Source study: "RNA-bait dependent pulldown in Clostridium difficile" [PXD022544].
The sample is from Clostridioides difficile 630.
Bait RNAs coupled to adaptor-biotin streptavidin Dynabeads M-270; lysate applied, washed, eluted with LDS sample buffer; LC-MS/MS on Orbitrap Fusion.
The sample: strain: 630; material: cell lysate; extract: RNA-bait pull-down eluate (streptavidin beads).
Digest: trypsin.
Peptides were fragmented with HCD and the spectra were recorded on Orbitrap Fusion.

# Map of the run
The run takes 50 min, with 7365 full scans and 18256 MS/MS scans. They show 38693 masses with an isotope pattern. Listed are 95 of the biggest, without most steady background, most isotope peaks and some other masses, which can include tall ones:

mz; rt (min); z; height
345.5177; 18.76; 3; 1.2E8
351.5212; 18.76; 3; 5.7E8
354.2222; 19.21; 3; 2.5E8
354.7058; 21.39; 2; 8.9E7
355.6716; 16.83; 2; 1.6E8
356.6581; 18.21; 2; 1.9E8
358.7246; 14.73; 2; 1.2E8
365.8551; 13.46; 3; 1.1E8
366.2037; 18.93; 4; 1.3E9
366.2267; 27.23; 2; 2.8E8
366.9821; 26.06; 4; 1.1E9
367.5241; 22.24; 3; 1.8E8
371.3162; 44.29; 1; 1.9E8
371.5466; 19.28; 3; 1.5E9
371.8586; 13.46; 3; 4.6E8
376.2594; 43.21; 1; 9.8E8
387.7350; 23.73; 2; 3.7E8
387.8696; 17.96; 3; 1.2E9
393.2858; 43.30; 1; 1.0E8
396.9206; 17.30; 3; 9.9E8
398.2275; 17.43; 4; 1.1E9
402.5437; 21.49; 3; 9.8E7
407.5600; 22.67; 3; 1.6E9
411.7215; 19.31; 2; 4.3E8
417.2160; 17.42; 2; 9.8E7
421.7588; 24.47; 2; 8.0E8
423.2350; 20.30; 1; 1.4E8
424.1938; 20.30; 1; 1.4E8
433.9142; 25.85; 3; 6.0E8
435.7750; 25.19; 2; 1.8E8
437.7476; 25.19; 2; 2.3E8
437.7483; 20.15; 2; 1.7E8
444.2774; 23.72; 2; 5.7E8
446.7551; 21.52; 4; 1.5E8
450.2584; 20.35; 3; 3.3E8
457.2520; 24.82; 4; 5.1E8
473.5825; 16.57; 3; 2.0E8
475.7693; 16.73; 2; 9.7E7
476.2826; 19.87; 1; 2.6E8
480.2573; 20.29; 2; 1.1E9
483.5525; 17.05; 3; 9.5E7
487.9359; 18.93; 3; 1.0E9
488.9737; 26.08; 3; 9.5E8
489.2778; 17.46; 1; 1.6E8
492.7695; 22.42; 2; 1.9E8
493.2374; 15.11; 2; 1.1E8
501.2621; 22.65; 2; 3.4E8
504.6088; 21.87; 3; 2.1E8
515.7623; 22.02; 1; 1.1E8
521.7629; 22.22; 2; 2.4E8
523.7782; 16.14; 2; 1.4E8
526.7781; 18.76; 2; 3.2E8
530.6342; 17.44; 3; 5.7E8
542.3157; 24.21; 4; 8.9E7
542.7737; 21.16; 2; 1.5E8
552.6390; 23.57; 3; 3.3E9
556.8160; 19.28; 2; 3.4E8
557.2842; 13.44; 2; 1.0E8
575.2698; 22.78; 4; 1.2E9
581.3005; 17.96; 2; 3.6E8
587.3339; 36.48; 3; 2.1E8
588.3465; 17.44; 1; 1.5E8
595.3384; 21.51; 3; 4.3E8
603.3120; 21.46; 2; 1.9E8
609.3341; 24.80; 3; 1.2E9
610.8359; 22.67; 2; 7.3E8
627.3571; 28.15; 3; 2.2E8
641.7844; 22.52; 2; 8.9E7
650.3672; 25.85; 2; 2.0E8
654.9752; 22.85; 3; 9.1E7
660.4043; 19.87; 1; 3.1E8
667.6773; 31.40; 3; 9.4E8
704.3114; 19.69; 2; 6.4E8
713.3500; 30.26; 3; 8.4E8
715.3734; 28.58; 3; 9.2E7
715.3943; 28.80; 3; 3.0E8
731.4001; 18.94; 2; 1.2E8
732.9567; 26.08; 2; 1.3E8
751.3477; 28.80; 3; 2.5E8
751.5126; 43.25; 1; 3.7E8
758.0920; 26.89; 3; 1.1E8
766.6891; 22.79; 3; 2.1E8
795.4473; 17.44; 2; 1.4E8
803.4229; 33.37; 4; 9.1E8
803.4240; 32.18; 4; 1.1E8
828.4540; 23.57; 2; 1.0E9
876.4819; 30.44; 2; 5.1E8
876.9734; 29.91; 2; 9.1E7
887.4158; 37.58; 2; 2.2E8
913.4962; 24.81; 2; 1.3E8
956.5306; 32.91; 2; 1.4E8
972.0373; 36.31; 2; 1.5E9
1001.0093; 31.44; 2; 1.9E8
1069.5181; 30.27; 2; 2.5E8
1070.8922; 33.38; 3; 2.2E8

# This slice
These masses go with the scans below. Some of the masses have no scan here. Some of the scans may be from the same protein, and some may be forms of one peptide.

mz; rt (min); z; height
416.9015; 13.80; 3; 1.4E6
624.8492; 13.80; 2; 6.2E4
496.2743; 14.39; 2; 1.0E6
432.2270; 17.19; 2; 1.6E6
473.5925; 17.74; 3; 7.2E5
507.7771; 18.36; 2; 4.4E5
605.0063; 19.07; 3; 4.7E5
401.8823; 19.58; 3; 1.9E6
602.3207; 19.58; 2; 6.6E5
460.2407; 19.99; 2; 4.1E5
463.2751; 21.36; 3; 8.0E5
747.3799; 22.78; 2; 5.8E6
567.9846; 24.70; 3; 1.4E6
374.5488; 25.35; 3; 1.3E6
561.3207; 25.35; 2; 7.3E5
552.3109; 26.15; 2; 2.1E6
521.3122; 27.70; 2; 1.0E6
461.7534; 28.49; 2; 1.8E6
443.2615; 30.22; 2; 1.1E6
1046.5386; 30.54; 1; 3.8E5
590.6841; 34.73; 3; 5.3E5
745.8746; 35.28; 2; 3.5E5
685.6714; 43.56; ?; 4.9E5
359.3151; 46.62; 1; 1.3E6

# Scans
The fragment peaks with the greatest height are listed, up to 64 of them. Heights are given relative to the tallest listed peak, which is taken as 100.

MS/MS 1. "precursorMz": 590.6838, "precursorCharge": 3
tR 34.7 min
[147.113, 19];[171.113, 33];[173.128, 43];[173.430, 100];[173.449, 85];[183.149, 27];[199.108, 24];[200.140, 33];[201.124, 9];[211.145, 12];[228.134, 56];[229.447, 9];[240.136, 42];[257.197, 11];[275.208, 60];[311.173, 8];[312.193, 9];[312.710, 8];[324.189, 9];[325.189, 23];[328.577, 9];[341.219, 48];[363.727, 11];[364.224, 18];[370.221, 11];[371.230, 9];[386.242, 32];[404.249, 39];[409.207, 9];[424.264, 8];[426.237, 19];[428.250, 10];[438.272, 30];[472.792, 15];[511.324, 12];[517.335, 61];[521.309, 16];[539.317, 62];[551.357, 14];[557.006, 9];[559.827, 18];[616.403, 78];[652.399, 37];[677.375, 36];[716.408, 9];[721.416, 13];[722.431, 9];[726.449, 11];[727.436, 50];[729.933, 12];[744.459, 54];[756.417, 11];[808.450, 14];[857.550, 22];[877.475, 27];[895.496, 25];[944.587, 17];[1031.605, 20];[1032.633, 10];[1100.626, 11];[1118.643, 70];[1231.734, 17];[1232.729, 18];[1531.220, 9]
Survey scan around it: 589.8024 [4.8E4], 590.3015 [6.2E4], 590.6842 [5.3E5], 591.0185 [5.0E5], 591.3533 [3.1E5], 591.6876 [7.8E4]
ID: TPINLISSSLQVIEKK - almost certain
Peaks accounted for: 616.403 [y5]; 1118.643 [y10]; 539.317 [b5]; 517.335 [y4]; 275.208 [y2]; 228.134 [internal-IN]; 744.459 [y6]; 727.436 [y6-NH3]; 341.219 [internal-INL]; 173.128 [internal-IS-CO]; 404.249 [y3]; 652.399 [b6]; 171.113 [a2]; 200.140 [internal-IN-CO]; 386.242 [y3-H2O]; 438.272 [internal-PINL]; 183.149 [internal-PI-CO]; 895.496 [b9-H2O]; 199.108 [b2]; 325.189 [internal-PIN]; 857.550 [y7]; 1031.605 [y9]; 426.237 [b4]; 147.113 [y1]; 559.827 [y10^2]; 364.224 [y6-NH3^2]; 1232.729 [y11+i]; 1231.734 [y11]; 944.587 [y8]; 521.309 [b5-H2O]; 472.792 [y8^2]; 808.450 [b8-H2O]; 551.357 [internal-PINLI]; 721.416 [b7-H2O]; 729.933 [y13^2]; 211.145 [internal-PI]; 511.324 [a5]; 257.197 [y2-H2O]; 726.449 [y6-H2O]; 363.727 [y6-H2O^2]; 1100.626 [y10-H2O]; 428.250 [internal-NLIS]; 371.230 [internal-IEK]; 557.006 [y15^3]; 409.207 [b4-NH3]; 201.124 [internal-IS]; 312.193 [b3]

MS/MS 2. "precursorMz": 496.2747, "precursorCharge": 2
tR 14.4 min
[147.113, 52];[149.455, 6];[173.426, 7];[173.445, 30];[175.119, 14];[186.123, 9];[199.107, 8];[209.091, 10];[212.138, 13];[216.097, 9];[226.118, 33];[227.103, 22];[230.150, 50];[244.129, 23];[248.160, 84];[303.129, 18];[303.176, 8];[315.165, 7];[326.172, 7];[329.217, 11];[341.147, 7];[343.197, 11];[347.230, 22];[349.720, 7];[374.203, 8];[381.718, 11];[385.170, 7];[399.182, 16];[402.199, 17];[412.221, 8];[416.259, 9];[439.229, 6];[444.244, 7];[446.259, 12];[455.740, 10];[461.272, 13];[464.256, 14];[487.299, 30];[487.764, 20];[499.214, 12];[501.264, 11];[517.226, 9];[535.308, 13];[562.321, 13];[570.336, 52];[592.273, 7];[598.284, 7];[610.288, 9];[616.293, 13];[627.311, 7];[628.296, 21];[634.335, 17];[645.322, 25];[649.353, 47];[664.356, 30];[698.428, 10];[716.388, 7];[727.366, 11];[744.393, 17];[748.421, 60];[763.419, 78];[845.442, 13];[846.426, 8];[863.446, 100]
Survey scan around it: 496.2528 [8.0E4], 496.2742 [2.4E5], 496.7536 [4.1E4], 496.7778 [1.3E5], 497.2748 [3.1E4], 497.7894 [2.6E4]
ID: KDVSTNVTK - almost certain
Peaks accounted for: 863.446 [y8]; 248.160 [y2]; 748.421 [y7]; 147.113 [y1]; 230.150 [y2-H2O]; 649.353 [y6]; 226.118 [b2-H2O]; 645.322 [b6]; 244.129 [b2]; 227.103 [b2-NH3]; 347.230 [y3]; 628.296 [b6-NH3]; 487.764 [precursor-NH3^2]; 303.129 [internal-STN]; 402.199 [internal-VSTN]; 744.393 [b7]; 562.321 [y5]; 845.442 [b8]; 461.272 [y4]; 343.197 [b3]; 329.217 [y3-H2O]; 727.366 [b7-NH3]; 216.097 [internal-TN]; 412.221 [b4-H2O]; 846.426 [y8-NH3]; 444.244 [y4-NH3]; 326.172 [b3-NH3]; 315.165 [internal-TNV]; 627.311 [b6-H2O]

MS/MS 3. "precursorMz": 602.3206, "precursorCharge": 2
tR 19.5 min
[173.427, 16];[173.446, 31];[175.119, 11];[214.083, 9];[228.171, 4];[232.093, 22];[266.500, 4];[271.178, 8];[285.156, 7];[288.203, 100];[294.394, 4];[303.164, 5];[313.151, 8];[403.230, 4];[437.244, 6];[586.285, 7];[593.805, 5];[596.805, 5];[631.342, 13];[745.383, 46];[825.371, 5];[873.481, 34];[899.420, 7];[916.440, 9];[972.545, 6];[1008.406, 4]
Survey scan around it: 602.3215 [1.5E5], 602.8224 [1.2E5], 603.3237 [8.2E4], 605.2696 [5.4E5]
ID: SGSVKNEVDLR - almost certain
Peaks accounted for: 288.203 [y2]; 745.383 [y6]; 873.481 [y7]; 232.093 [b3]; 631.342 [y5]; 175.119 [y1]; 916.440 [b9]; 214.083 [b3-H2O]; 271.178 [y2-NH3]; 313.151 [b4-H2O]; 899.420 [b9-NH3]; 972.545 [y8]; 437.244 [y7^2]; 593.805 [precursor-NH3^2]; 403.230 [y3]; 228.171 [internal-VK]

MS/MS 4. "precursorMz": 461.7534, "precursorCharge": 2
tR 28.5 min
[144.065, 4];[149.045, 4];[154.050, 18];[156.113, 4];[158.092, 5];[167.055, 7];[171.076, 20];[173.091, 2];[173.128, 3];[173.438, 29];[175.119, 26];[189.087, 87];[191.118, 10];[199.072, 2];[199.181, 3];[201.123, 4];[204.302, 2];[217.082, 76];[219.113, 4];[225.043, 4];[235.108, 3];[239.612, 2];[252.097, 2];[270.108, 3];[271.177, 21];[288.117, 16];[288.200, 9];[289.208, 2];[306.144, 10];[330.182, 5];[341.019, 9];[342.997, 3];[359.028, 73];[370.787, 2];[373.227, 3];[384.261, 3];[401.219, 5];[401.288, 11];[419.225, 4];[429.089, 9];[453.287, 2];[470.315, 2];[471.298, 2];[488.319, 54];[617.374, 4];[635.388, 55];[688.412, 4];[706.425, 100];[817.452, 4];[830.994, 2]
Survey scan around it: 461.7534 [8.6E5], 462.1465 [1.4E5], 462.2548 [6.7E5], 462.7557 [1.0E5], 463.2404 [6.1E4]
ID: SEAFSIIR - almost certain
Peaks accounted for: 706.425 [y6]; 189.087 [a2]; 217.082 [b2]; 635.388 [y5]; 488.319 [y4]; 175.119 [y1]; 271.177 [y2-NH3]; 288.117 [b3]; 401.288 [y3]; 191.118 [internal-AF-CO]; 306.144 [internal-AFS]; 288.200 [y2]; 158.092 [y1-NH3]; 219.113 [internal-AF]; 201.123 [internal-SI]; 817.452 [y7-H2O]; 617.374 [y5-H2O]; 688.412 [y6-H2O]; 384.261 [y3-NH3]; 173.128 [internal-SI-CO]; 235.108 [internal-FS]; 270.108 [b3-H2O]; 199.072 [b2-H2O]

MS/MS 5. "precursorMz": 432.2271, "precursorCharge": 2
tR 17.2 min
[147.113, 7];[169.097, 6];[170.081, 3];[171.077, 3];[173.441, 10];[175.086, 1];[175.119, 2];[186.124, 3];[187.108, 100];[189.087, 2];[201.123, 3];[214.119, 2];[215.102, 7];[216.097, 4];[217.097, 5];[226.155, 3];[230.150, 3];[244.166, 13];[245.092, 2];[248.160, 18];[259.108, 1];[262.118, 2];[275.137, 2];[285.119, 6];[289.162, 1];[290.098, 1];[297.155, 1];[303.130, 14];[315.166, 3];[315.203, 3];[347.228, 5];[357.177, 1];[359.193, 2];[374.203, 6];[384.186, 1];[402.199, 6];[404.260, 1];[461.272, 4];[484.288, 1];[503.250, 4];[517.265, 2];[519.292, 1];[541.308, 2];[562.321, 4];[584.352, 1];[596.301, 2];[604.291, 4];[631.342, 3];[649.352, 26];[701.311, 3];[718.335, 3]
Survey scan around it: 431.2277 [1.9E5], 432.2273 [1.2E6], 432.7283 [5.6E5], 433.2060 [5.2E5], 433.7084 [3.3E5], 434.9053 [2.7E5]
Against scan 2, this peptide measures about 128.10 Da lighter. The peaks in common include scan 2's y1, y2, y3, y4, y5 and y6. Shifted by that mass: that scan's b3 to 215.102 (b2 here).
ID: DVSTNVTK - highly likely
Peaks accounted for: 187.108 [a2]; 649.352 [y6]; 248.160 [y2]; 303.130 [internal-STN]; 215.102 [b2]; 147.113 [y1]; 285.119 [internal-STN-H2O]; 402.199 [internal-VSTN]; 347.228 [y3]; 461.272 [y4]; 562.321 [y5]; 216.097 [internal-TN]; 186.124 [internal-NV-CO]; 315.166 [internal-TNV]; 230.150 [y2-H2O]; 201.123 [internal-VT]; 171.077 [internal-ST-H2O]; 631.342 [y6-H2O]; 214.119 [internal-NV]; 189.087 [internal-ST]; 297.155 [internal-TNV-H2O]
Probable second peptide in the scan: FNSSDAPK/2 at m/z 433.21, with 244.166 [y2]; 262.118 [b2]; 315.203 [y3]; 517.265 [y5]; 604.291 [y6]; 718.335 [y7]

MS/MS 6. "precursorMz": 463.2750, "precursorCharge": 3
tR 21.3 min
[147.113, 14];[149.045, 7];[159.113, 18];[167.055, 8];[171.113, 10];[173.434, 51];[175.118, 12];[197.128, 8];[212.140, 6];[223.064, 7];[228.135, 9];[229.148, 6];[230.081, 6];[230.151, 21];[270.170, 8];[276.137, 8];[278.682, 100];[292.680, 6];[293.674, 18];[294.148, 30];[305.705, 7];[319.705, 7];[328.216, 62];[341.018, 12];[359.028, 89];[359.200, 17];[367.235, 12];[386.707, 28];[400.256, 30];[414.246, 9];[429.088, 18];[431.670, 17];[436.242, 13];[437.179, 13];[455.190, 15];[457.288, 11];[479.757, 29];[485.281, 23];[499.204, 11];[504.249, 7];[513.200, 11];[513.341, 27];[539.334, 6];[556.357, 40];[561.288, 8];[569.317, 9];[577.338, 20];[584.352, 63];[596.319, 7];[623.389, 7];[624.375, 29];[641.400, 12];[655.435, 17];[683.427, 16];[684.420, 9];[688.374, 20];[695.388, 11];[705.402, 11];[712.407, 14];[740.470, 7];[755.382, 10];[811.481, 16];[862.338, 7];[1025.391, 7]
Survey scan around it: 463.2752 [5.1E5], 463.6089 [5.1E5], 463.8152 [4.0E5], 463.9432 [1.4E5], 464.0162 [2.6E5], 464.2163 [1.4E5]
ID: RKEAVVQIGIM[Oxidation]K - almost certain
Peaks accounted for: 584.352 [b5]; 556.357 [a5]; 294.148 [y2]; 400.256 [y4-CH4SO]; 513.341 [y5-CH4SO]; 485.281 [b4]; 230.151 [y2-CH4SO]; 688.374 [y6-NH3]; 577.338 [y5]; 683.427 [b6]; 811.481 [b7]; 147.113 [y1]; 641.400 [y6-CH4SO]; 705.402 [y6]; 457.288 [a4]; 414.246 [b3]; 276.137 [y2-H2O]; 740.470 [y7-CH4SO]; 292.680 [b5^2]

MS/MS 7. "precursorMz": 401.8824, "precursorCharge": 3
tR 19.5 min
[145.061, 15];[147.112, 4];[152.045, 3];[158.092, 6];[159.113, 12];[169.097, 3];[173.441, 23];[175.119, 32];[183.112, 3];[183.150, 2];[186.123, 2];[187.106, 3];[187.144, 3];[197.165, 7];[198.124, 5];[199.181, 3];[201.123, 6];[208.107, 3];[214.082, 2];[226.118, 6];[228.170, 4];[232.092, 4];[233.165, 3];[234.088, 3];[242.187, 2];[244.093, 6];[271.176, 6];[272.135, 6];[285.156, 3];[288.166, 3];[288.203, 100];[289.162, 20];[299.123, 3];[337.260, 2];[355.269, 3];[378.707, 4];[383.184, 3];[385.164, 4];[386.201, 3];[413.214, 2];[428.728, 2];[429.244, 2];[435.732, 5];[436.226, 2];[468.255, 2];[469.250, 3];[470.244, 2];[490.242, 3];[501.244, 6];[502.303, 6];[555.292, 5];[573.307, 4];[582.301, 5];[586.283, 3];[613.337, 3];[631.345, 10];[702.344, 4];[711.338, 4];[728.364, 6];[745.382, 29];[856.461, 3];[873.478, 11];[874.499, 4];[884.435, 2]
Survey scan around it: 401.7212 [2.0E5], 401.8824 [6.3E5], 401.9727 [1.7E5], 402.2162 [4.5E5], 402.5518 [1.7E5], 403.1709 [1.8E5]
The same neutral mass as scan 3, at another charge and at about the same time. Recurring here: that scan's b3, y1, y2, y5, y6 and y7.
ID: SGSVKNEVDLR - almost certain
Peaks accounted for: 288.203 [y2]; 175.119 [y1]; 745.382 [y6]; 145.061 [b2]; 159.113 [internal-SV-CO]; 873.478 [y7]; 631.345 [y5]; 502.303 [y4]; 158.092 [y1-NH3]; 728.364 [y6-NH3]; 271.176 [y2-NH3]; 244.093 [internal-NE]; 555.292 [b6-H2O]; 228.170 [internal-VK]; 232.092 [b3]; 702.344 [b7]; 573.307 [b6]; 386.201 [y3-NH3]; 169.097 [internal-SV-H2O]; 187.106 [internal-SV]; 856.461 [y7-NH3]; 613.337 [y5-H2O]; 214.082 [b3-H2O]; 429.244 [internal-SVKN]; 428.728 [y7-NH3^2]

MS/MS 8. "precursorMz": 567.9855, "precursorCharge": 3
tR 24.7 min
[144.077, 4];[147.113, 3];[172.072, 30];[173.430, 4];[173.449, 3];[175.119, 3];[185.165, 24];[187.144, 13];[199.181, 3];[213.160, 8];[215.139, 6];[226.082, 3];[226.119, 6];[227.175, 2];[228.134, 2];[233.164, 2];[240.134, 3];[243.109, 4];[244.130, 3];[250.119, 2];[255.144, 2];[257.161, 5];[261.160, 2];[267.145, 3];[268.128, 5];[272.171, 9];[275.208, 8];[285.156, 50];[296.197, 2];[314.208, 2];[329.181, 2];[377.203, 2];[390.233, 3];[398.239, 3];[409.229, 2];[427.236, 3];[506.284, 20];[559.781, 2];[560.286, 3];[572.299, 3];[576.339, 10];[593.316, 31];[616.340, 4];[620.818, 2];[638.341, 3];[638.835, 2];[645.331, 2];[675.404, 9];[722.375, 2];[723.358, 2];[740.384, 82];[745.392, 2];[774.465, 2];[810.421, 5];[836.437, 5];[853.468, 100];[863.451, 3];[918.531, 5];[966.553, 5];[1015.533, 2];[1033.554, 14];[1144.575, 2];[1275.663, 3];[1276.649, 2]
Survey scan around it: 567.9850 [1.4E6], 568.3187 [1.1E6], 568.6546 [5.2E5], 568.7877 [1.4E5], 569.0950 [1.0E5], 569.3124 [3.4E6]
ID: VITLNQN[Deamidated]GSVVSVDKK - almost certain
Peaks accounted for: 185.165 [a2]; 1033.554 [y10]; 576.339 [y5]; 675.404 [y6]; 275.208 [y2]; 213.160 [b2]; 918.531 [y9]; 1275.663 [y12]; 638.341 [y12^2]; 390.233 [y3]; 147.113 [y1]; 572.299 [y11-H2O^2]; 774.465 [y7]; 296.197 [b3-H2O]; 1144.575 [y11-NH3]; 314.208 [b3]; 745.392 [y14^2]; 1015.533 [y10-H2O]

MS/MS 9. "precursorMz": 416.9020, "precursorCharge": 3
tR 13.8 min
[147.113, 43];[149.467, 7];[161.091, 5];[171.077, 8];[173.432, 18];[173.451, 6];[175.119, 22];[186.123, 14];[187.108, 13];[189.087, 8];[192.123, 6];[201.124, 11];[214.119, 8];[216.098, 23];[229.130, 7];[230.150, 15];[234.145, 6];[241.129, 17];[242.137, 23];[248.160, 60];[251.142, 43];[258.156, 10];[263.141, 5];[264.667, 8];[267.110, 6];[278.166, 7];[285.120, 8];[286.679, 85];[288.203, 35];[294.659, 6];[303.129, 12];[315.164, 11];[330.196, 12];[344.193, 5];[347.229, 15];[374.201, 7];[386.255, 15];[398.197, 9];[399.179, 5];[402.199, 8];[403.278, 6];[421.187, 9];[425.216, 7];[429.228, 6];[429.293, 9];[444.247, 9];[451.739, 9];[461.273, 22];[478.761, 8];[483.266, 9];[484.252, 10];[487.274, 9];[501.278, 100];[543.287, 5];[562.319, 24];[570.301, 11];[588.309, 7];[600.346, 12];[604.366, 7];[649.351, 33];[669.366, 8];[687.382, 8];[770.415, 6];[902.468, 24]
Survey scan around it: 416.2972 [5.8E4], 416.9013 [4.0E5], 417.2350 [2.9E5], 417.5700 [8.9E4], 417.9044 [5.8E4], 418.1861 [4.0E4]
Compared with scan 2, this peptide measures about 257.15 Da heavier. Recurring here: scan 2's y1, y2, y3, y4, y5 and y6. Shifted by that mass: scan 2's b2 to 501.278 (b4 here), b3 to 600.346 (b5 here), b6 to 902.468 (b8 here).
ID: TRKDVSTNVTK - almost certain
Peaks accounted for: 501.278 [b4]; 248.160 [y2]; 251.142 [b4^2]; 147.113 [y1]; 649.351 [y6]; 562.319 [y5]; 902.468 [b8]; 242.137 [b4-H2O^2]; 216.098 [internal-TN]; 461.273 [y4]; 241.129 [b2-NH3]; 386.255 [b3]; 347.229 [y3]; 230.150 [y2-H2O]; 186.123 [internal-NV-CO]; 187.108 [internal-VS]; 600.346 [b5]; 303.129 [internal-STN]; 201.124 [internal-VT]; 315.164 [internal-TNV]; 258.156 [b2]; 484.252 [b4-NH3]; 483.266 [b4-H2O]; 487.274 [y9-H2O^2]; 451.739 [b8^2]; 444.247 [y4-NH3]; 402.199 [internal-VSTN]; 687.382 [b6]; 669.366 [b6-H2O]; 214.119 [internal-NV]; 171.077 [internal-ST-H2O]; 285.120 [internal-STN-H2O]; 189.087 [internal-ST]; 770.415 [b7-H2O]; 543.287 [b10-NH3^2]; 344.193 [b6^2]; 161.091 [internal-ST-CO]

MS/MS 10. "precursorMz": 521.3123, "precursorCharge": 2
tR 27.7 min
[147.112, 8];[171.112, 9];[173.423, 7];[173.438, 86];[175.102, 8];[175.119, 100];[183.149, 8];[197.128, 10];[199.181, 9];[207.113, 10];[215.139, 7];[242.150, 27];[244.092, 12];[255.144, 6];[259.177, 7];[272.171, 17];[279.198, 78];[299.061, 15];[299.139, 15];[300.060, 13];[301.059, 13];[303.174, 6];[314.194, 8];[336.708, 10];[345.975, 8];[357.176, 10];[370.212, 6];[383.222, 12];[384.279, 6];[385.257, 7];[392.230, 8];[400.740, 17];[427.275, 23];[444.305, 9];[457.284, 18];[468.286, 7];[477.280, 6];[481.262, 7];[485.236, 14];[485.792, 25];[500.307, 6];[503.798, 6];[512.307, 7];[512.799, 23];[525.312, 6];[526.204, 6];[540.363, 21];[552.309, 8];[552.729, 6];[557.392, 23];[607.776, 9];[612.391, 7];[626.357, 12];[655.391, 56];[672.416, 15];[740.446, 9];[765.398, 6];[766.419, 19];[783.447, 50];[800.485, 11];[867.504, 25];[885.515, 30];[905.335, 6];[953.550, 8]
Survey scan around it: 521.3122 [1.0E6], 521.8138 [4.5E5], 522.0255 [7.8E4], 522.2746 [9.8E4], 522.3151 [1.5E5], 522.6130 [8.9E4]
ID: AGLQDILRR - almost certain
Peaks accounted for: 175.119 [y1]; 279.198 [y4^2]; 655.391 [y5-NH3]; 783.447 [y6-NH3]; 242.150 [b3]; 867.504 [b8]; 485.792 [y8^2]; 557.392 [y4]; 512.799 [precursor-NH3^2]; 427.275 [y3-NH3]; 540.363 [y4-NH3]; 457.284 [y7^2]; 400.740 [y6^2]; 672.416 [y5]; 485.236 [b5]; 244.092 [internal-QD]; 357.176 [internal-LQD]; 336.708 [y5^2]; 444.305 [y3]; 171.112 [internal-GL]; 314.194 [y2-NH3]; 953.550 [y8-NH3]; 392.230 [y6-NH3^2]; 512.307 [precursor-H2O^2]; 370.212 [b4]; 477.280 [y8-NH3^2]

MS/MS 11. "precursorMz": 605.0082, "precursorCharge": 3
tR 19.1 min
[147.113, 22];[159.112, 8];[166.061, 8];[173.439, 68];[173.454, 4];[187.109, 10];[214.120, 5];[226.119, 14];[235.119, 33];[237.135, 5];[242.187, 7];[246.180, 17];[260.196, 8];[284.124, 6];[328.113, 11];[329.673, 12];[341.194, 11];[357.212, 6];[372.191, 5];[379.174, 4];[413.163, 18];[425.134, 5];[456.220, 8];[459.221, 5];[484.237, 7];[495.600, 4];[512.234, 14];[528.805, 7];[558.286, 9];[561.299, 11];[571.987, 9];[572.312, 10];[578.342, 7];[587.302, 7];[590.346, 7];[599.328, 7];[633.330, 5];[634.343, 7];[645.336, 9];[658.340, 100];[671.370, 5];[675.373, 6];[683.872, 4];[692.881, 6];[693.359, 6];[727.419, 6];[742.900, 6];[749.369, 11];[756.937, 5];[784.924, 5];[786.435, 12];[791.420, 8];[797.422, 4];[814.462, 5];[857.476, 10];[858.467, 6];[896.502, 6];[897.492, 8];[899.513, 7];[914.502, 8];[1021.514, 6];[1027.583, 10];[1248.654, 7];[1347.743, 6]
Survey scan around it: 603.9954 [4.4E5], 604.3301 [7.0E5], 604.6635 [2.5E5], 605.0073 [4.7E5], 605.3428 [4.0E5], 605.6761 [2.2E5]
ID: VSNKEIKDLKPGEEVK - almost certain
Peaks accounted for: 658.340 [y6]; 147.113 [y1]; 246.180 [y2]; 512.234 [internal-PGEEV]; 329.673 [y6^2]; 786.435 [y7]; 561.299 [y5]; 857.476 [y15^2]; 187.109 [b2]; 1027.583 [b9]; 558.286 [b5]; 571.987 [y15^3]; 914.502 [b8]; 159.112 [a2]; 599.328 [precursor-NH3^3]; 899.513 [y8]; 578.342 [b10^2]; 242.187 [internal-IK]; 357.212 [y3-H2O]; 692.881 [y12^2]; 284.124 [b3-NH3]; 671.370 [b6]; 459.221 [internal-SNKE]; 372.191 [internal-NKE]; 756.937 [y13^2]; 683.872 [y12-H2O^2]

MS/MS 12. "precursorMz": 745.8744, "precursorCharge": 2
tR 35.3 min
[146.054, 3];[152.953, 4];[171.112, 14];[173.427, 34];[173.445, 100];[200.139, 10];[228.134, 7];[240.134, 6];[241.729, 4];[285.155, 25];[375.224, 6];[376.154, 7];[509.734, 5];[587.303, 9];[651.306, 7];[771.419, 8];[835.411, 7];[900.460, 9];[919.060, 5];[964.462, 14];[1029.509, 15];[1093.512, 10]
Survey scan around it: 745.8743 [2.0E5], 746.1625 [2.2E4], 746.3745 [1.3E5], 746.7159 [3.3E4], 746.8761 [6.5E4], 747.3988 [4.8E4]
ID: GLNLEEAIM[Oxidation]EVEK - almost certain
Peaks accounted for: 285.155 [b3]; 1029.509 [y9-CH4SO]; 964.462 [y8]; 171.112 [b2]; 1093.512 [y9]; 900.460 [y8-CH4SO]; 587.303 [y5-CH4SO]; 771.419 [y7-CH4SO]; 651.306 [y5]; 835.411 [y7]; 376.154 [internal-M[Oxidation]EV]; 375.224 [y3]

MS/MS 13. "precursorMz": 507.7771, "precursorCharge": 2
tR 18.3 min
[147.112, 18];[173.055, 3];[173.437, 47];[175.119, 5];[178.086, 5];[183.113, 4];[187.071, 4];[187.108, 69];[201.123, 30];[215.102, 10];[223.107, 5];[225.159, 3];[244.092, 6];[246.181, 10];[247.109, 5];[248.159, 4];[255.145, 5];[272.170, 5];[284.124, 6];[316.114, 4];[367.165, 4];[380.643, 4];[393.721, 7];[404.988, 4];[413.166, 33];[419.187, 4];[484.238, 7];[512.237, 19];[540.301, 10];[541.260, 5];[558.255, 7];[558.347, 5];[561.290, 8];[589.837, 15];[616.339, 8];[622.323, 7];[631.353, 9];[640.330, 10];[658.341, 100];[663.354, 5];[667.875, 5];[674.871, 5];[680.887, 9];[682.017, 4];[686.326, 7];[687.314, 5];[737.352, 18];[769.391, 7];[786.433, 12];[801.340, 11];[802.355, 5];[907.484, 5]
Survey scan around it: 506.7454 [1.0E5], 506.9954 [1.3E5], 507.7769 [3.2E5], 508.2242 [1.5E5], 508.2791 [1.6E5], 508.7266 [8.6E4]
Against scan 11, this peptide measures about 798.46 Da lighter. Shared peaks include scan 11's y1, y2, y5, y6 and y7.
ID: DLKPGEEVK - almost certain
Peaks accounted for: 658.341 [y6]; 413.166 [internal-PGEE]; 201.123 [a2]; 512.237 [internal-PGEEV]; 147.112 [y1]; 786.433 [y7]; 640.330 [b6]; 246.181 [y2]; 561.290 [y5]; 393.721 [y7^2]; 622.323 [b6-H2O]; 284.124 [internal-PGE]; 316.114 [internal-GEE]

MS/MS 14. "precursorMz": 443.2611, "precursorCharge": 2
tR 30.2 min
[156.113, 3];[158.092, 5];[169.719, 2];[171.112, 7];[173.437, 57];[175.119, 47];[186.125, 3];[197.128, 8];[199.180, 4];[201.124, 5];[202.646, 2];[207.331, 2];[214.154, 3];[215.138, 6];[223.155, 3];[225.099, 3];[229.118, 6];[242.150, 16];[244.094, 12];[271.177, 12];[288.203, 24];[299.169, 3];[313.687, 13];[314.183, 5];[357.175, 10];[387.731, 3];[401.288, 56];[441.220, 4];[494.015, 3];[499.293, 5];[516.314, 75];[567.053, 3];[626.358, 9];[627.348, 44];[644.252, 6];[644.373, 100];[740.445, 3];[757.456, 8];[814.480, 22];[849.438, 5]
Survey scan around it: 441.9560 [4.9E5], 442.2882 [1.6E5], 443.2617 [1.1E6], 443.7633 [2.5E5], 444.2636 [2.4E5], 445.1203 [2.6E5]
Relative to scan 10, the neutral mass is about 156.10 Da lighter. Recurring here: that scan's b3 and y1. Moved by the same mass: that scan's y3 to 288.203 (y2 here), y4 to 401.288 (y3 here), y5 to 516.314 (y4 here).
ID: AGLQDILR - almost certain
Peaks accounted for: 644.373 [y5]; 516.314 [y4]; 401.288 [y3]; 175.119 [y1]; 627.348 [y5-NH3]; 288.203 [y2]; 814.480 [y7]; 242.150 [b3]; 313.687 [y5-H2O^2]; 244.094 [internal-QD]; 271.177 [y2-NH3]; 357.175 [internal-LQD]; 626.358 [y5-H2O]; 757.456 [y6]; 171.112 [internal-GL]; 229.118 [internal-DI]; 201.124 [internal-DI-CO]; 158.092 [y1-NH3]; 299.169 [internal-GLQ]; 214.154 [a3]

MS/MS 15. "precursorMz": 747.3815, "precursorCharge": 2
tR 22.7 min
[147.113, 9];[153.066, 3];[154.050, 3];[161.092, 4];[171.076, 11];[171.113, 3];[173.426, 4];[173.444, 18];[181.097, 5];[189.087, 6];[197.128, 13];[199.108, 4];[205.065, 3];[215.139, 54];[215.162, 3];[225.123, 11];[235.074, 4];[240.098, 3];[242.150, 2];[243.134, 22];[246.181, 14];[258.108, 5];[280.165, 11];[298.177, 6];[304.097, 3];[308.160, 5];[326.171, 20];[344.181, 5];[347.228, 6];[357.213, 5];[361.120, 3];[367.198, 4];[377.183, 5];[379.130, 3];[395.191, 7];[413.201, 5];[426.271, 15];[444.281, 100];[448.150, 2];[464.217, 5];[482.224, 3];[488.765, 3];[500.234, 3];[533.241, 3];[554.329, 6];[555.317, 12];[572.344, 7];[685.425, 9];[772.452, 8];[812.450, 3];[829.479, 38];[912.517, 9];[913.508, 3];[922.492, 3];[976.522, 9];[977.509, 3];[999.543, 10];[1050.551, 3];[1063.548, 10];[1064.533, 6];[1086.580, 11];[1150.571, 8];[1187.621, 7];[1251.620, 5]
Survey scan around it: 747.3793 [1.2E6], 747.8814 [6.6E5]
ID: ELTSSM[Oxidation]GSLQPTVK - almost certain
Peaks accounted for: 444.281 [y4]; 215.139 [a2]; 829.479 [y8]; 243.134 [b2]; 326.171 [b3-H2O]; 426.271 [y4-H2O]; 246.181 [y2]; 555.317 [y5-NH3]; 225.123 [b2-H2O]; 171.076 [internal-TS-H2O]; 280.165 [internal-PTV-H2O]; 1086.580 [y11-CH4SO]; 1063.548 [y10]; 999.543 [y10-CH4SO]; 976.522 [y9]; 147.113 [y1]; 685.425 [y6]; 912.517 [y9-CH4SO]; 772.452 [y7]; 1150.571 [y11]; 1187.621 [y12-CH4SO]; 572.344 [y5]; 347.228 [y3]; 189.087 [internal-TS]; 298.177 [internal-PTV]; 554.329 [y5-H2O]; 181.097 [internal-PT-H2O]; 344.181 [b3]; 1251.620 [y12]; 413.201 [b4-H2O]; 199.108 [internal-PT]; 235.074 [internal-SM[Oxidation]]; 161.092 [internal-TS-CO]; 205.065 [internal-M[Oxidation]G]; 488.765 [y9^2]; 500.234 [b5-H2O]; 812.450 [y8-NH3]; 171.113 [internal-PT-CO]; 379.130 [internal-SSM[Oxidation]G]; 242.150 [internal-LQ]

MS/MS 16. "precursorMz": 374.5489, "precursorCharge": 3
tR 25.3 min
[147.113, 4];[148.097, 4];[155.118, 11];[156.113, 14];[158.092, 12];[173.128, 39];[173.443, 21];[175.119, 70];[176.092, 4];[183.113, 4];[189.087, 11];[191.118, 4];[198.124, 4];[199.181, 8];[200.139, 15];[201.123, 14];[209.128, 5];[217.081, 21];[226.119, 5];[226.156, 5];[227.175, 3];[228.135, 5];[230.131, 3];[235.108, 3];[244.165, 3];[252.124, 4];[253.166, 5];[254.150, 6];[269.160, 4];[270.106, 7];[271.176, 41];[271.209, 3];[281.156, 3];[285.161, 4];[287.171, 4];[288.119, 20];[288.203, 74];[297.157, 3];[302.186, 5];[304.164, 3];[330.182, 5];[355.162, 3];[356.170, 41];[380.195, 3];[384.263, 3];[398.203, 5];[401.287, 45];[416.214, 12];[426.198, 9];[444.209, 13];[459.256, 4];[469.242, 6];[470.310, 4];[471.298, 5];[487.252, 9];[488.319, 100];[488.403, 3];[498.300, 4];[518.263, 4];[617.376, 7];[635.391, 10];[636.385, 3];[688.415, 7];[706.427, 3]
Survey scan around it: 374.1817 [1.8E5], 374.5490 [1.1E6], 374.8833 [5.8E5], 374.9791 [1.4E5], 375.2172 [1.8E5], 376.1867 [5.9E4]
Relative to scan 4, this peptide measures about 199.13 Da heavier. The peaks in common include that scan's y1, y2, y3, y4, y5 and y6. Moved by the same mass: scan 4's b2 to 416.214 (b4 here), b3 to 487.252 (b5 here).
ID: AKSEAFSIIR - almost certain
Peaks accounted for: 488.319 [y4]; 288.203 [y2]; 175.119 [y1]; 401.287 [y3]; 271.176 [y2-NH3]; 173.128 [internal-SI-CO]; 217.081 [internal-SE]; 288.119 [internal-SEA]; 200.139 [b2]; 201.123 [internal-SI]; 416.214 [b4]; 158.092 [y1-NH3]; 189.087 [internal-SE-CO]; 635.391 [y5]; 487.252 [b5]; 199.181 [internal-II-CO]; 617.376 [y5-H2O]; 688.415 [y6-H2O]; 270.106 [internal-SEA-H2O]; 469.242 [b5-H2O]; 398.203 [b4-H2O]; 470.310 [y4-H2O]; 287.171 [b3]; 183.113 [b2-NH3]; 269.160 [b3-H2O]; 459.256 [a5]; 706.427 [y6]; 235.108 [internal-FS]; 227.175 [internal-II]; 384.263 [y3-NH3]

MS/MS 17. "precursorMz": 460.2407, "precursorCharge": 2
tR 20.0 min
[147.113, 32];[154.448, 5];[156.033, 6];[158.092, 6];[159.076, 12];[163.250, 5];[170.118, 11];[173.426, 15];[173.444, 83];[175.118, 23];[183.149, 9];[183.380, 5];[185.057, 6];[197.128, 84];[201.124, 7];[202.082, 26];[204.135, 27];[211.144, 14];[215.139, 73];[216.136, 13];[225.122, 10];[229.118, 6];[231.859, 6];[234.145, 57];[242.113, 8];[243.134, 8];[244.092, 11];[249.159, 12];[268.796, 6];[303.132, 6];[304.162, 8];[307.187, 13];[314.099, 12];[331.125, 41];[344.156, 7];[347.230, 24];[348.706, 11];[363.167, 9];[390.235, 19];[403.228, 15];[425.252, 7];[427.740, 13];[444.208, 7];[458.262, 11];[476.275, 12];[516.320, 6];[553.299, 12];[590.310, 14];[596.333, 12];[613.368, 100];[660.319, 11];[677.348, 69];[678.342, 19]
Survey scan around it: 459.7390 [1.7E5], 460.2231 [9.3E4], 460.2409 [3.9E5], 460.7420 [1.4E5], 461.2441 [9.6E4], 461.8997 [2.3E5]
ID: EISNELSK - highly likely
Peaks accounted for: 215.139 [a2]; 677.348 [y6]; 234.145 [y2]; 331.125 [internal-SNE]; 147.113 [y1]; 347.230 [y3]; 590.310 [y5]; 216.136 [y2-H2O]; 476.275 [y4]; 458.262 [y4-H2O]; 660.319 [y6-NH3]; 225.122 [b2-H2O]; 243.134 [b2]; 444.208 [b4]

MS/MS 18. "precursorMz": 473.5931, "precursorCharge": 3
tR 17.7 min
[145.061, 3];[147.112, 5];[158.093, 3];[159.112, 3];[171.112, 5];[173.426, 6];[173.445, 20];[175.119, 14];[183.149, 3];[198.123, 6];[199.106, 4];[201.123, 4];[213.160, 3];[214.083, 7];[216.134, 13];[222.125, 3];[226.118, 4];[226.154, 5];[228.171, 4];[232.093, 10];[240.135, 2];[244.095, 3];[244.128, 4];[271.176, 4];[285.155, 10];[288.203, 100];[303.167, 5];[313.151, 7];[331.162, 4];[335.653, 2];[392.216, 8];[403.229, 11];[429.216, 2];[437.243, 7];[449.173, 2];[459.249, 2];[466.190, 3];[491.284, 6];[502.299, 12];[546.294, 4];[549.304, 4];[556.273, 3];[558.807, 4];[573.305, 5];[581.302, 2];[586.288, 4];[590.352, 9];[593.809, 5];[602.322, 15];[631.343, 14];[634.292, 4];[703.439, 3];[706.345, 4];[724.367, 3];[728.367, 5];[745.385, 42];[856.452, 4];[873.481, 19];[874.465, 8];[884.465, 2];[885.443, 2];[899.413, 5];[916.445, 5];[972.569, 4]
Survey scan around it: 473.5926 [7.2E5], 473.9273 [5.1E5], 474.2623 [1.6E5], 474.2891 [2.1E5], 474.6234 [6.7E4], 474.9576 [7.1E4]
Compared with scan 3, the neutral mass is about 215.13 Da heavier. The peaks in common include scan 3's y1, y2, y3, y5, y6, y7 and y7^2.
ID: SKSGSVKNEVDLR - almost certain
Peaks accounted for: 288.203 [y2]; 745.385 [y6]; 873.481 [y7]; 602.322 [y11^2]; 631.343 [y5]; 175.119 [y1]; 216.134 [b2]; 502.299 [y4]; 403.229 [y3]; 232.093 [internal-SGS]; 285.155 [b3-H2O]; 214.083 [internal-SGS-H2O]; 437.243 [y7^2]; 198.123 [b2-H2O]; 593.809 [y11-NH3^2]; 303.167 [b3]; 271.176 [y2-NH3]; 228.171 [internal-VK]; 199.106 [b2-NH3]; 226.118 [internal-GSV-H2O]; 244.128 [internal-GSV]; 558.807 [y10^2]; 856.452 [y7-NH3]; 546.294 [b6]; 331.162 [internal-SGSV]; 158.093 [y1-NH3]; 244.095 [internal-NE]; 145.061 [internal-SG]

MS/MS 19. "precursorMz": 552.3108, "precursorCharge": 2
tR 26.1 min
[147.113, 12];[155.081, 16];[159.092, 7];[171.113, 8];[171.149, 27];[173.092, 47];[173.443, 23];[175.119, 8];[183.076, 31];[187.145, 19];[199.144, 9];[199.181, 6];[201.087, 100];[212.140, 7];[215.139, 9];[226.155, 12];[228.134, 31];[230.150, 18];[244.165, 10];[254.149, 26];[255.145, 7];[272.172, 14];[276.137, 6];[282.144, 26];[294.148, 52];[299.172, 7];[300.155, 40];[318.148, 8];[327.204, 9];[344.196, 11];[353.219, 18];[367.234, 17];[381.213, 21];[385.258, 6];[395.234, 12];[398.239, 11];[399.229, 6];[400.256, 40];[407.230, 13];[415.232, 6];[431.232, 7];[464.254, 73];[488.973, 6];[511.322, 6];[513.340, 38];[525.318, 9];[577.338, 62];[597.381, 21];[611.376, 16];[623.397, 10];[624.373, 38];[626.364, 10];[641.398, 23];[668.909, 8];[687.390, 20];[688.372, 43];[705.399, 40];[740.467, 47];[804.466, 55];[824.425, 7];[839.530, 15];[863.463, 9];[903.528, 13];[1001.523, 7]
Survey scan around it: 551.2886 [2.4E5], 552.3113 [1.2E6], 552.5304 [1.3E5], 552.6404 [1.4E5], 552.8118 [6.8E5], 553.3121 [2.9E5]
Compared with scan 6, this peptide measures about 284.20 Da lighter. Recurring here: scan 6's y1, y2, y5 and y6. Moved by the same mass: that scan's b4 to 201.087 (b2 here), b5 to 300.155 (b3 here).
ID: EAVVQIGIM[Oxidation]K - almost certain
Peaks accounted for: 201.087 [b2]; 464.254 [y4]; 577.338 [y5]; 804.466 [y7]; 294.148 [y2]; 173.092 [a2]; 740.467 [y7-CH4SO]; 688.372 [y6-NH3]; 400.256 [y4-CH4SO]; 705.399 [y6]; 300.155 [b3]; 513.340 [y5-CH4SO]; 183.076 [b2-H2O]; 228.134 [internal-VQ]; 171.149 [internal-VV-CO]; 282.144 [b3-H2O]; 641.398 [y6-CH4SO]; 381.213 [b4-H2O]; 230.150 [y2-CH4SO]; 839.530 [y8-CH4SO]; 407.230 [y3]; 903.528 [y8]; 147.113 [y1]; 398.239 [internal-AVVQ]; 199.144 [internal-VV]; 327.204 [internal-VVQ]; 171.113 [internal-AV]; 318.148 [internal-GIM[Oxidation]]; 299.172 [internal-QIG]; 431.232 [internal-IGIM[Oxidation]]; 276.137 [y2-H2O]

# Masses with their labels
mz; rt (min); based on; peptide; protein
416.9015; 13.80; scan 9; TRKDVSTNVTK; mutS2
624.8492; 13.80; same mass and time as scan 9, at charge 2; TRKDVSTNVTK; mutS2
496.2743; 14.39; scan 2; KDVSTNVTK; mutS2
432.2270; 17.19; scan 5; DVSTNVTK; mutS2
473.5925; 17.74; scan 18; SKSGSVKNEVDLR; mutS2
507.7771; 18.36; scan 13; DLKPGEEVK; mutS2
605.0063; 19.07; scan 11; VSNKEIKDLKPGEEVK; mutS2
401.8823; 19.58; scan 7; SGSVKNEVDLR; mutS2
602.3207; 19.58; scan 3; SGSVKNEVDLR; mutS2
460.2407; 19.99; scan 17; EISNELSK; histidine kinase (Q186D3)
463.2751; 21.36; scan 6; RKEAVVQIGIM[Oxidation]K; mutS2
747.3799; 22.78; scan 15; ELTSSM[Oxidation]GSLQPTVK; mutS2
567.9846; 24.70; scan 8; VITLNQN[Deamidated]GSVVSVDKK; mutS2
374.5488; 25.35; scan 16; AKSEAFSIIR; mutS2
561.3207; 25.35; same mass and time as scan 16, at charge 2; AKSEAFSIIR; mutS2
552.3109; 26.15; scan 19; EAVVQIGIM[Oxidation]K; mutS2
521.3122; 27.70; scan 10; AGLQDILRR; mutS2
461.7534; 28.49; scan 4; SEAFSIIR; mutS2
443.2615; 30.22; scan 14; AGLQDILR; mutS2
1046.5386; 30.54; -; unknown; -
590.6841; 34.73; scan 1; TPINLISSSLQVIEKK; histidine kinase (Q186D3)
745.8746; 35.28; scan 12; GLNLEEAIM[Oxidation]EVEK; mutS2
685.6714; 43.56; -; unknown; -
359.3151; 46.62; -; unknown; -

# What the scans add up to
- Scans 1 and 17: 2 peptides of histidine kinase (CD630_15790, Q186D3). These scans cover residues 376-391 and 602-609 of its 618 residues.
- Scans 2, 3, 4, 5, 6, 7, 8, 9, 10, 11, 12, 13, 14, 15, 16, 18 and 19: 16 peptides of Endonuclease MutS2 (mutS2, Q189Q3). These scans cover residues 572-581, 616-629, 636-679, 690-700, 708-733 and 759-767 of its 792 residues.